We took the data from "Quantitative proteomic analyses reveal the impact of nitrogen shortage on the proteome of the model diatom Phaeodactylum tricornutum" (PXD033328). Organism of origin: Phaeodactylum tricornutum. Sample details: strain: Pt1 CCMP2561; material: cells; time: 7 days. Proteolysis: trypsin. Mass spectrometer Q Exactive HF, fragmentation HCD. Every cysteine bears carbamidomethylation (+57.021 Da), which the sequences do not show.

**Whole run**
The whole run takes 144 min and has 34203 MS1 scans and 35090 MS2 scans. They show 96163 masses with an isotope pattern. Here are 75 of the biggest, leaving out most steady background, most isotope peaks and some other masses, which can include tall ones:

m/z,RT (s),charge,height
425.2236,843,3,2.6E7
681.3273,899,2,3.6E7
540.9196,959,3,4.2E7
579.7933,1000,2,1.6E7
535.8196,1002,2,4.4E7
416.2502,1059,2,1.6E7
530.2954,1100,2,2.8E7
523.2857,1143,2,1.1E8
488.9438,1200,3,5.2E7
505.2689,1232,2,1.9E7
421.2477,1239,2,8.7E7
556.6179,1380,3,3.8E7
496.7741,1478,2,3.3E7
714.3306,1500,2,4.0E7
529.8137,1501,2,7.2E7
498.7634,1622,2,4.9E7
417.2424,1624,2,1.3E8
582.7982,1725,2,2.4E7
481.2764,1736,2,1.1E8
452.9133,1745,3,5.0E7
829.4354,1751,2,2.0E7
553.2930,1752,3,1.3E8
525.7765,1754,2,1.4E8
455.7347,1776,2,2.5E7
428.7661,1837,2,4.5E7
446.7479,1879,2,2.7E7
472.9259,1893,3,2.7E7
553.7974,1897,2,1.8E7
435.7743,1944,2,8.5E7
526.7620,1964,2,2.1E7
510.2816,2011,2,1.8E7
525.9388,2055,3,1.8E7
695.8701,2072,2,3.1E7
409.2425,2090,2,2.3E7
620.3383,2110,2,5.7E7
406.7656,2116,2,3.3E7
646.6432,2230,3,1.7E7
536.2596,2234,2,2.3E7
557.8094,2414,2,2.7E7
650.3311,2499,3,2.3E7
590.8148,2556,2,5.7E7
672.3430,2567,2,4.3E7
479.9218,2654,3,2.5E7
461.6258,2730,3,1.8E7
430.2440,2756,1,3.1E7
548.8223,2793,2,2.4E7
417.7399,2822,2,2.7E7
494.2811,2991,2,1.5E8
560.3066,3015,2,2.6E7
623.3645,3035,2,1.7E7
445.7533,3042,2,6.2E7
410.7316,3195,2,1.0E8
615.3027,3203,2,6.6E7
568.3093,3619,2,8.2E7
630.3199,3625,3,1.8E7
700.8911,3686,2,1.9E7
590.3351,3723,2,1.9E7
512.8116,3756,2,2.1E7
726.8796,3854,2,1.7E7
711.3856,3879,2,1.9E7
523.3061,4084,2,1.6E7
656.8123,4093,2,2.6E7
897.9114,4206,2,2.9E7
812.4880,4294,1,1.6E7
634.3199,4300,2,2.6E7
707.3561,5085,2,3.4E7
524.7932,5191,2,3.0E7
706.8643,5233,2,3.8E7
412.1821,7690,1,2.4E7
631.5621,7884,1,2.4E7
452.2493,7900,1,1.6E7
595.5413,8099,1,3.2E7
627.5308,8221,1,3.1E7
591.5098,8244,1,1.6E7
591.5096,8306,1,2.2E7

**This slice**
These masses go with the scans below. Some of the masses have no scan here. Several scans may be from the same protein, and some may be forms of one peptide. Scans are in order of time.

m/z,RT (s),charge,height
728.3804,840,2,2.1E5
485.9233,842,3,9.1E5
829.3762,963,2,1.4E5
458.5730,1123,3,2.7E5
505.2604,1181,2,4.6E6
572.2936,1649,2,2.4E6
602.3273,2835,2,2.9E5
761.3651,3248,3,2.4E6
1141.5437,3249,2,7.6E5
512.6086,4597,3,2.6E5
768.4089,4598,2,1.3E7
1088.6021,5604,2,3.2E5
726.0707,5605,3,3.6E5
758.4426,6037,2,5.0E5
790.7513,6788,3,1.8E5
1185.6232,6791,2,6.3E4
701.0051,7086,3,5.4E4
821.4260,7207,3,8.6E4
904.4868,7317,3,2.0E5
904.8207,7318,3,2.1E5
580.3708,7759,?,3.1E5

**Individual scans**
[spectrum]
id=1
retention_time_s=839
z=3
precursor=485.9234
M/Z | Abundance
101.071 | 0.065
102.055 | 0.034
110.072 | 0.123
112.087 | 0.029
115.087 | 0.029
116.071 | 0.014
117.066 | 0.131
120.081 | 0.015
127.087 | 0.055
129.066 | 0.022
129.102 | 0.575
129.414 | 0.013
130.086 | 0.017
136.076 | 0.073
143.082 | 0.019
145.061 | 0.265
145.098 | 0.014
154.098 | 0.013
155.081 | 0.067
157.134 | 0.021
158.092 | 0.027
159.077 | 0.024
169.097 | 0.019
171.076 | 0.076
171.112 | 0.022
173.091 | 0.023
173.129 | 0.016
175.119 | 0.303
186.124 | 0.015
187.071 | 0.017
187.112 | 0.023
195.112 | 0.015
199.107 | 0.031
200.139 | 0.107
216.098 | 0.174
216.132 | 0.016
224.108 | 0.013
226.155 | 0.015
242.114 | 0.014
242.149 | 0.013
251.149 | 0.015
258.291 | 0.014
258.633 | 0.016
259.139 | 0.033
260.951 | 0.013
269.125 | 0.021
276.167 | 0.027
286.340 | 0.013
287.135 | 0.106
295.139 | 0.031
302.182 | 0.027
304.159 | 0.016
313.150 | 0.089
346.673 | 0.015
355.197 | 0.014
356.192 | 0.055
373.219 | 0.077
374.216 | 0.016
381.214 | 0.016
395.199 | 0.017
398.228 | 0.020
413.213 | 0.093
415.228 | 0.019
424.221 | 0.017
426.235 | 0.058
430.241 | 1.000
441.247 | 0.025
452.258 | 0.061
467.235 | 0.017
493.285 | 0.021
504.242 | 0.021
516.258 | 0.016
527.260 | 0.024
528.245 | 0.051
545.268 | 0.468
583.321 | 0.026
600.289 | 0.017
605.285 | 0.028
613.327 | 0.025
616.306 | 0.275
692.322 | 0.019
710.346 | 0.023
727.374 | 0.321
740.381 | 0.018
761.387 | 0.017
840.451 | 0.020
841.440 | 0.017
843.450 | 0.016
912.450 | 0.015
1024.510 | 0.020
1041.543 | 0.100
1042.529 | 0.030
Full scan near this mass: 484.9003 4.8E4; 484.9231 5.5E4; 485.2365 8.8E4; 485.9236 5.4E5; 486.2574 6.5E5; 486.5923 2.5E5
Fragment assignments:
175.119 → y1
276.167 → y2
373.219 → y3
187.112 → y3(2+)
430.241 → y4
545.268 → y5
616.306 → y6
145.061 → b2
216.098 → b3
287.135 → b4
415.228 → b5
613.327 → b7
727.374 → b8
840.451 → b9
158.092 → y1-NH3
259.139 → y2-NH3
356.192 → y3-NH3
413.213 → y4-NH3
527.260 → y5-H2O
528.245 → y5-NH3
1024.510 → y10-NH3
269.125 → b4-H2O
710.346 → b8-NH3
117.066 → a2
101.071 → internal GA-CO
115.087 → internal AA-CO
127.087 → internal GP-CO
129.066 → internal GA
143.082 → internal AA
155.081 → internal GP
159.077 → internal AD-CO
171.112 → internal PT-CO
187.071 → internal AD
199.107 → internal PT
200.139 → internal AK
226.155 → internal KP
295.139 → internal PTN-H2O
313.150 → internal PTN
426.235 → internal PTNL
441.247 → internal KPTN
112.087 → immonium R-NH3
Hits: {"SGAAKPTNLADGPTR": 0.99}
From: Arf-GAP domain-containing protein (PHATRDRAFT_21791, B7G4D3)

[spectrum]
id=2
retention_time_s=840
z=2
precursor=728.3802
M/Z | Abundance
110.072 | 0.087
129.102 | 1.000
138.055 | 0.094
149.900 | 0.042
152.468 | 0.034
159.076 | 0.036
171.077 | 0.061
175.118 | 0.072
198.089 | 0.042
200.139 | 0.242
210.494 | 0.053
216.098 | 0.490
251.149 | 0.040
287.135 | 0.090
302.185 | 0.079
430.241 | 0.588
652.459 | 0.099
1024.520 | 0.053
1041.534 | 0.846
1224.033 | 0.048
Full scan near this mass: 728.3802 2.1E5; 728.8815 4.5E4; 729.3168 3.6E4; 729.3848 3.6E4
The same neutral mass as scan 1, in a different charge state and at about the same time. The peaks in common include that scan's b3, b4, y1 and y4.
Fragment assignments:
175.118 → y1
430.241 → y4
1041.534 → y10
216.098 → b3
287.135 → b4
198.089 → b3-H2O
200.139 → internal AK
Hits: {"SGAAKPTNLADGPTR": 0.90}
From: Arf-GAP domain-containing protein (PHATRDRAFT_21791, B7G4D3)

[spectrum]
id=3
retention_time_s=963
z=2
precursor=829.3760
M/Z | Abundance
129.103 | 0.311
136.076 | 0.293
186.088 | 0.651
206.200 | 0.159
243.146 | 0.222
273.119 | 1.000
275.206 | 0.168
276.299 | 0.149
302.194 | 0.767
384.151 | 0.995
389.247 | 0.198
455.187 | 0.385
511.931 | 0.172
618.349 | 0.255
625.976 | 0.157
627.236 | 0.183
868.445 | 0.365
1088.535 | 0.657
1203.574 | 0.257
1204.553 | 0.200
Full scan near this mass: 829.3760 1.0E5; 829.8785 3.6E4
Fragment assignments:
275.206 → y2
389.247 → y3
618.349 → y6
868.445 → y8
1088.535 → y10
1203.574 → y11
384.151 → b4
455.187 → b5
627.236 → b7
129.103 → y1-H2O
186.088 → internal GQ
243.146 → internal NK
273.119 → internal SGQ
136.076 → immonium Y
Hits: {"(-17.03)-QSGQADGYSYSAANKK": 0.99}
From: Cytochrome c domain-containing protein (PHATR_20948, B5Y3C2)

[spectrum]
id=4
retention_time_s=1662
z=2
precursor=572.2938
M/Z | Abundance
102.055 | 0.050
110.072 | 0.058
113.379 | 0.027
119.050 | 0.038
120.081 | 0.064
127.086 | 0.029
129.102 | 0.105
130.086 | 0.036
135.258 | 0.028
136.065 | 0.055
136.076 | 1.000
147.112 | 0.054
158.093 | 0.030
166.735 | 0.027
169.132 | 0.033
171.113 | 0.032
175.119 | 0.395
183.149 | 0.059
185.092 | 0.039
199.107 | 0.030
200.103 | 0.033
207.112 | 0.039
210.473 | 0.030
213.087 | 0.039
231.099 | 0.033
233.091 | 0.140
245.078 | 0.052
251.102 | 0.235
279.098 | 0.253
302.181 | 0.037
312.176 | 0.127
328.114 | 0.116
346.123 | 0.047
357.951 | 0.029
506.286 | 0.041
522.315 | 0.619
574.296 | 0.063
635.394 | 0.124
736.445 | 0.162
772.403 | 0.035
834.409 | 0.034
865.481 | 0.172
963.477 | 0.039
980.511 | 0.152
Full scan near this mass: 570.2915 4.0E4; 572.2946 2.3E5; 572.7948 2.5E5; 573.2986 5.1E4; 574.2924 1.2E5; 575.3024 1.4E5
Fragment assignments:
175.119 → y1
312.176 → y2
522.315 → y4
635.394 → y5
736.445 → y6
865.481 → y7
980.511 → y8
279.098 → b2
158.093 → y1-NH3
963.477 → y8-NH3
251.102 → a2
213.087 → internal ET-H2O
231.099 → internal ET
245.078 → internal DE
328.114 → internal DET-H2O
346.123 → internal DET
102.055 → immonium E
110.072 → immonium H
136.076 → immonium Y
Hits: {"YDETLPIHR": 0.99}
From: ATP synthase subunit beta, chloroplastic (atpB, A0T0D2)

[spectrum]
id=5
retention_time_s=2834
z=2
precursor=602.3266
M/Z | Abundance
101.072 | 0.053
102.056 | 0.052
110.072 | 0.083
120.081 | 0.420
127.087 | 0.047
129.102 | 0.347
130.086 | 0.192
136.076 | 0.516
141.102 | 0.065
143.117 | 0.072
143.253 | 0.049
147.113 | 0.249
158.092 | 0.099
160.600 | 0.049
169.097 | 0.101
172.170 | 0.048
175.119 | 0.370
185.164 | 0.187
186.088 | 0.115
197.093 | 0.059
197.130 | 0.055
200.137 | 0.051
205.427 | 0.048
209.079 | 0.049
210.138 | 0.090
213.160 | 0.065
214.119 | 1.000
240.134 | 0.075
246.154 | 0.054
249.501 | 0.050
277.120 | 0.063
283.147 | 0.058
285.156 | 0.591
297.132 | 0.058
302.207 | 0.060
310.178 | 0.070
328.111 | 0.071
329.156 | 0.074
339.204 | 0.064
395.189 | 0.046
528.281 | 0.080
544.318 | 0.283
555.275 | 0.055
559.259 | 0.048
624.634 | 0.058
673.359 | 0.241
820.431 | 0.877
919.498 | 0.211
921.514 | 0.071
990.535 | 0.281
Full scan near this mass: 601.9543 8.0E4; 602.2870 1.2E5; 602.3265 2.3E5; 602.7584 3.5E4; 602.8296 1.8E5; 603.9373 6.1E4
Fragment assignments:
175.119 → y1
246.154 → y2
544.318 → y5
673.359 → y6
820.431 → y7
919.498 → y8
990.535 → y9
214.119 → b2
285.156 → b3
158.092 → y1-NH3
197.093 → b2-NH3
186.088 → internal NA
277.120 → internal FE
102.056 → immonium E
120.081 → immonium F
Hits: {"VNAVFEANLAR": 0.99}
From: Arf-GAP domain-containing protein (PHATRDRAFT_21791, B7G4D3)

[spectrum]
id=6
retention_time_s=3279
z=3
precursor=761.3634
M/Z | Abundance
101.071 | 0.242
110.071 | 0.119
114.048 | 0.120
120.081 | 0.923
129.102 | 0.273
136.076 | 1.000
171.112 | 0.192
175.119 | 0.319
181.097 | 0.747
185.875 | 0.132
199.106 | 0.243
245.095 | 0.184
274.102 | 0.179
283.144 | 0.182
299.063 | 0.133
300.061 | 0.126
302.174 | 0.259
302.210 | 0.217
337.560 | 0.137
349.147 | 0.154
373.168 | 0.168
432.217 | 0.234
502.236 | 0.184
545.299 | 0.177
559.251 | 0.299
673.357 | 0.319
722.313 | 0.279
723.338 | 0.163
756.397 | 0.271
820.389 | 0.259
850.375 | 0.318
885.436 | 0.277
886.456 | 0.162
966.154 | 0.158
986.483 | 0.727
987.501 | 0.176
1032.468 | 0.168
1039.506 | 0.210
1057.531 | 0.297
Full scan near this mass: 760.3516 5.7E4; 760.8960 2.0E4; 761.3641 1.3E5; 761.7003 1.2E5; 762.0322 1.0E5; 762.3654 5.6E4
Fragment assignments:
175.119 → y1
432.217 → y3
545.299 → y4
673.357 → y6
820.389 → y7
245.095 → b2
502.236 → b5
559.251 → b6
722.313 → b7
850.375 → b8
756.397 → y7-CH4SO
885.436 → y8-CH4SO
986.483 → y9-CH4SO
1032.468 → y9-H2O
181.097 → b2-CH4SO
349.147 → internal GYQ
101.071 → immonium Q
136.076 → immonium Y
Hits: {"M(+15.99)PSAVGYQPTLATEM(+15.99)GALQER": 0.99}
From: ATP synthase subunit beta, chloroplastic (atpB, A0T0D2)

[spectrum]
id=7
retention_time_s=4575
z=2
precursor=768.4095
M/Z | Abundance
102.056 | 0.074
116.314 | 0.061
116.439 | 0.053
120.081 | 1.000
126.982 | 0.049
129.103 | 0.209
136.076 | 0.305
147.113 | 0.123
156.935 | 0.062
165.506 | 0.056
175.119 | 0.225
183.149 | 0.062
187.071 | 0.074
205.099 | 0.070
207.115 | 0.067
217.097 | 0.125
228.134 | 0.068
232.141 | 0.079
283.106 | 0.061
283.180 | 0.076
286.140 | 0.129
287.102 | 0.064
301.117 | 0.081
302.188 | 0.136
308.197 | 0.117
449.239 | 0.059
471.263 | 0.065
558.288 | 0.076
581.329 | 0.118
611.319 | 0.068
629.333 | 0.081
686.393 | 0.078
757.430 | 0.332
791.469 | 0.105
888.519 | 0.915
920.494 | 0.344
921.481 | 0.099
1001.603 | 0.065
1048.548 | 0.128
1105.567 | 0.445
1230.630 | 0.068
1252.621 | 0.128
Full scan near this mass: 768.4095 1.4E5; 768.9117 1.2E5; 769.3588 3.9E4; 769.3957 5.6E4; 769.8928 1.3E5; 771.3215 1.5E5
Fragment assignments:
147.113 → y1
581.329 → y5
791.469 → y7
888.519 → y8
1001.603 → y9
129.103 → y1-H2O
217.097 → b2-H2O
207.115 → a2
228.134 → internal NL
283.106 → internal EGN-H2O
301.117 → internal EGN
308.197 → internal LPP
471.263 → internal PPIY
629.333 → internal PPIYSA
102.056 → immonium E
120.081 → immonium F
136.076 → immonium Y
Hits: {"FSEGNLPPIYSAIK": 0.90}
From: ATP synthase subunit beta, chloroplastic (atpB, A0T0D2)
Probable co-eluting peptide: ADVFGQYANLNLGR, 2+, precursor 769.39. Ions: y1 175.119, b2 187.071, y2 232.141, b3 286.140, y6 686.393, y7 757.430, y8 920.494, y9 1048.548

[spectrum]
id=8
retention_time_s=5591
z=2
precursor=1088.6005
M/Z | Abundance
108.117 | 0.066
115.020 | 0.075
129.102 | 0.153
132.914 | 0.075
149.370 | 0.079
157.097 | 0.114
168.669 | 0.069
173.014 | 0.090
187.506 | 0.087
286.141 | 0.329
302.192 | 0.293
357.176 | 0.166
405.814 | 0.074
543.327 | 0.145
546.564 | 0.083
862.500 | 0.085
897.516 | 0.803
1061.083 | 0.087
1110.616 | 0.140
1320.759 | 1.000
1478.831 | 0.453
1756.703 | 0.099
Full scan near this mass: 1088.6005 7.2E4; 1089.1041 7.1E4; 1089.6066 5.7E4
Fragment assignments:
543.327 → y5
897.516 → y9
1110.616 → y11
1320.759 → y13
1478.831 → y15
157.097 → b2
286.141 → b3
357.176 → b4
129.102 → a2
Hits: {"GVEAIDLGTPINVPVGTPTLGR": 0.90}
From: ATP synthase subunit beta, chloroplastic (atpB, A0T0D2)

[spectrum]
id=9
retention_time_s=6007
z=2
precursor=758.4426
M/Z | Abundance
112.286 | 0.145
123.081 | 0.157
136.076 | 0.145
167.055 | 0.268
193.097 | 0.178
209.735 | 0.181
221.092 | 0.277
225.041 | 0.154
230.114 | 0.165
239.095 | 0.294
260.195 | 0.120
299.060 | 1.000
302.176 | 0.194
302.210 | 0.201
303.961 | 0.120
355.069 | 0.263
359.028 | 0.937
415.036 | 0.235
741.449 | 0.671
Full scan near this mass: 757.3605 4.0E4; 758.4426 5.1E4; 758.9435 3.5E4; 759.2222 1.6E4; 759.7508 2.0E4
Fragment assignments:
260.195 → y2
741.449 → y7
221.092 → b2
193.097 → a2
136.076 → immonium Y
Hits: {"GYVTQIIGPVLDIK": 0.60}
From: ATP synthase subunit beta, chloroplastic (atpB, A0T0D2), if the peptide is right

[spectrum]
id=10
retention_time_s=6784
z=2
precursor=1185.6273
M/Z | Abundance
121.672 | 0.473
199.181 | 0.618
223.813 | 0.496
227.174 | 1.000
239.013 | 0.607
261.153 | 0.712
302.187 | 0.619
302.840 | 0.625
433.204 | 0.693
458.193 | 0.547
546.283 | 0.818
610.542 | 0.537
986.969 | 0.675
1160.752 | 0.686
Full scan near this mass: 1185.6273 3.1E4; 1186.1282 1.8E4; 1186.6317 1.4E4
Fragment assignments:
261.153 → y2
433.204 → y4
546.283 → y5
227.174 → b2
199.181 → a2
Hits: {"IILDDNTETIVEVQQLLGDNK": 0.60}
From: ATP synthase subunit beta, chloroplastic (atpB, A0T0D2), if the peptide is right

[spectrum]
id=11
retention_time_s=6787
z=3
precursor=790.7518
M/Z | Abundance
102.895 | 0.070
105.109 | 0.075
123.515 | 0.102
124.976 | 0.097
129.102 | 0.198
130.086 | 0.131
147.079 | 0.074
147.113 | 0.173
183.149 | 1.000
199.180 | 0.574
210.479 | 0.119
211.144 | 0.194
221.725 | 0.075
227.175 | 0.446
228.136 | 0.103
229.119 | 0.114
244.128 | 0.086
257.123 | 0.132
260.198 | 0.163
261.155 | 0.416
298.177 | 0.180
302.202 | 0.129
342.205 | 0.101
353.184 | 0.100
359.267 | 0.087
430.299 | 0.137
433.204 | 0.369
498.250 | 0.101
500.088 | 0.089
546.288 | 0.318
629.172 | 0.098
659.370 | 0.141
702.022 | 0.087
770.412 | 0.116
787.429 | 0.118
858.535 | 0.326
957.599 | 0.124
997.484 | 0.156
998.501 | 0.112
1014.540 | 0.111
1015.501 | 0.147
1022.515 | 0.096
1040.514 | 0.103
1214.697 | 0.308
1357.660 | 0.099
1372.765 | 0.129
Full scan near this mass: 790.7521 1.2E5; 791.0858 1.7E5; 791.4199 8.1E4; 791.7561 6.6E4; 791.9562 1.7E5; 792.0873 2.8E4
Fragment assignments:
147.113 → y1
261.155 → y2
433.204 → y4
546.288 → y5
659.370 → y6
787.429 → y7
227.175 → b2
1015.501 → b9
129.102 → y1-H2O
130.086 → y1-NH3
244.128 → y2-NH3
770.412 → y7-NH3
997.484 → b9-H2O
199.180 → a2
228.136 → internal VQ
229.119 → internal LD
257.123 → internal QQ
342.205 → internal ILD
Hits: {"IILDDNTETIVEVQQLLGDNK": 0.90}
From: ATP synthase subunit beta, chloroplastic (atpB, A0T0D2)

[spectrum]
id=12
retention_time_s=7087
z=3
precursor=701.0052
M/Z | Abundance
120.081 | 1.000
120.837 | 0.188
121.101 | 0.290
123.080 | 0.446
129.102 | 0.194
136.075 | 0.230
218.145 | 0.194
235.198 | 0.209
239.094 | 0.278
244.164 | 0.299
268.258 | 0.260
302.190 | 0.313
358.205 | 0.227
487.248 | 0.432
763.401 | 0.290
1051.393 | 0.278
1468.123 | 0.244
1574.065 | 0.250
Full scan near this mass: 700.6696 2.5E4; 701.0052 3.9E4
Fragment assignments:
244.164 → y2
358.205 → y3
487.248 → y4
763.401 → y6
129.102 → y1-H2O
120.081 → immonium F
136.075 → immonium Y
Hits: {"SGITWGEDTLFEYLENPK isolated at M+2": 0.60}
From: Cytochrome c domain-containing protein (PHATR_20948, B5Y3C2), if the peptide is right

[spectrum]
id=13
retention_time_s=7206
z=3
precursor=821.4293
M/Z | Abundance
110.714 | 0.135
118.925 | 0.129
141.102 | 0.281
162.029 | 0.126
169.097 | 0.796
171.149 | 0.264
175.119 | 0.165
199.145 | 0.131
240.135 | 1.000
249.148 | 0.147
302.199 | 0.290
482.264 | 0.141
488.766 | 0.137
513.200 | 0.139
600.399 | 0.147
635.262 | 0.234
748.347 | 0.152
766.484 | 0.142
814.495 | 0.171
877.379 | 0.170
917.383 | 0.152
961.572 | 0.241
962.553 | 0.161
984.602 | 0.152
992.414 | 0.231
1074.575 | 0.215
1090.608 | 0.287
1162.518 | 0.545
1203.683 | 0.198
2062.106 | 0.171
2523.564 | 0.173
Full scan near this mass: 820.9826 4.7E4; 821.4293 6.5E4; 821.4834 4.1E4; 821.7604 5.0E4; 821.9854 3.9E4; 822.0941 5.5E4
Fragment assignments:
175.119 → y1
635.262 → y5
748.347 → y6
877.379 → y7
992.414 → y8
1162.518 → y10
1074.575 → b9
Hits: {"YKELQDIIAILGIDELSEEDR": 0.90}
From: ATP synthase subunit beta, chloroplastic (atpB, A0T0D2)

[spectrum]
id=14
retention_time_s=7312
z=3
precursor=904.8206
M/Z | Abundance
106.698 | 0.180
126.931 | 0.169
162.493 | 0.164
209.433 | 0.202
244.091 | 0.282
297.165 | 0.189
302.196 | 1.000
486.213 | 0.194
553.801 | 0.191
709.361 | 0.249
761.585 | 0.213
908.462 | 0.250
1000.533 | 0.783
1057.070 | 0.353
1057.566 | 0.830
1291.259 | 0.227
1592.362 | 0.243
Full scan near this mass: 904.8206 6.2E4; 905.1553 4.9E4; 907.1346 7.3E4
Fragment assignments:
709.361 → y12(2+)
908.462 → y16(2+)
1000.533 → y18(2+)
1057.070 → y19(2+)
486.213 → b4
1057.566 → y19(2+) 13C
Hits: {"ELQDIIAILGIDELSEEDRLTVAR isolated at M+1": 0.60}
From: ATP synthase subunit beta, chloroplastic (atpB, A0T0D2), if the peptide is right

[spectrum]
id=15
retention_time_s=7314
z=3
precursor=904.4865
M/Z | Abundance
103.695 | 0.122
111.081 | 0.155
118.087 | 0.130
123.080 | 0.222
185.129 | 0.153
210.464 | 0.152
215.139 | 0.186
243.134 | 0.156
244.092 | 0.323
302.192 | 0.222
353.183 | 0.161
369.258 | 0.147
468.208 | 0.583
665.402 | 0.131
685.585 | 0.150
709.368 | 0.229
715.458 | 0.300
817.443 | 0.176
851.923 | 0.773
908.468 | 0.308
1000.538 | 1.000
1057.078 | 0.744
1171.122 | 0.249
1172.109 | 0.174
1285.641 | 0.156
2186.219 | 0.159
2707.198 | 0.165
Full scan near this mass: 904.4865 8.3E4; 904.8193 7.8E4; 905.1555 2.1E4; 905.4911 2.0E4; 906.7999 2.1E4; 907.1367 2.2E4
Fragment assignments:
715.458 → y6
709.368 → y12(2+)
851.923 → y15(2+)
908.468 → y16(2+)
1000.538 → y18(2+)
1057.078 → y19(2+)
1171.122 → y21(2+)
243.134 → b2
353.183 → b3-H2O
468.208 → b4-H2O
215.139 → a2
185.129 → internal IA
244.092 → internal QD
Hits: {"ELQDIIAILGIDELSEEDRLTVAR": 0.90}
From: ATP synthase subunit beta, chloroplastic (atpB, A0T0D2)

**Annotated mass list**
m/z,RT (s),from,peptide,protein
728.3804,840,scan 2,SGAAKPTNLADGPTR,Arf-GAP domain-containing protein (B7G4D3)
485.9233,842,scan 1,SGAAKPTNLADGPTR,Arf-GAP domain-containing protein (B7G4D3)
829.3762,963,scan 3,(-17.03)-QSGQADGYSYSAANKK,Cytochrome c domain-containing protein (B5Y3C2)
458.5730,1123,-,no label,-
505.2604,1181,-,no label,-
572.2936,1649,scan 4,YDETLPIHR,atpB
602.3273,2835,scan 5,VNAVFEANLAR,Arf-GAP domain-containing protein (B7G4D3)
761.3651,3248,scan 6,M(+15.99)PSAVGYQPTLATEM(+15.99)GALQER,atpB
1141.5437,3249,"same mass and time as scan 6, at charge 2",M(+15.99)PSAVGYQPTLATEM(+15.99)GALQER,atpB
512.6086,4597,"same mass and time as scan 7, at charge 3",FSEGNLPPIYSAIK,atpB
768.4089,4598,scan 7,FSEGNLPPIYSAIK,atpB
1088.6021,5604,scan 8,GVEAIDLGTPINVPVGTPTLGR,atpB
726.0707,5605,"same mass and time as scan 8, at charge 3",GVEAIDLGTPINVPVGTPTLGR,atpB
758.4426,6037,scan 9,GYVTQIIGPVLDIK (uncertain),"atpB, if the peptide is right"
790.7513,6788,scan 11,IILDDNTETIVEVQQLLGDNK,atpB
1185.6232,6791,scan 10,IILDDNTETIVEVQQLLGDNK (uncertain),"atpB, if the peptide is right"
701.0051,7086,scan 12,SGITWGEDTLFEYLENPK isolated at M+2 (uncertain),"Cytochrome c domain-containing protein (B5Y3C2), if the peptide is right"
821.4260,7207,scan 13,YKELQDIIAILGIDELSEEDR,atpB
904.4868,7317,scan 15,ELQDIIAILGIDELSEEDRLTVAR,atpB
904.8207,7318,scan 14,ELQDIIAILGIDELSEEDRLTVAR isolated at M+1 (uncertain),"atpB, if the peptide is right"
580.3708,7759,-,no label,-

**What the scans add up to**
- Scans 1, 2 and 5: 2 peptides of Arf-GAP domain-containing protein (PHATRDRAFT_21791, B7G4D3). These scans cover residues 96-121 of its 208 residues.
- Scans 4, 6, 7, 8, 11, 13 and 15: 7 peptides of ATP synthase subunit beta, chloroplastic (atpB, A0T0D2). These scans cover residues 23-57, 72-93, 110-118, 276-296 and 382-407 of its 475 residues. Scans 9, 10 and 14 may belong here too.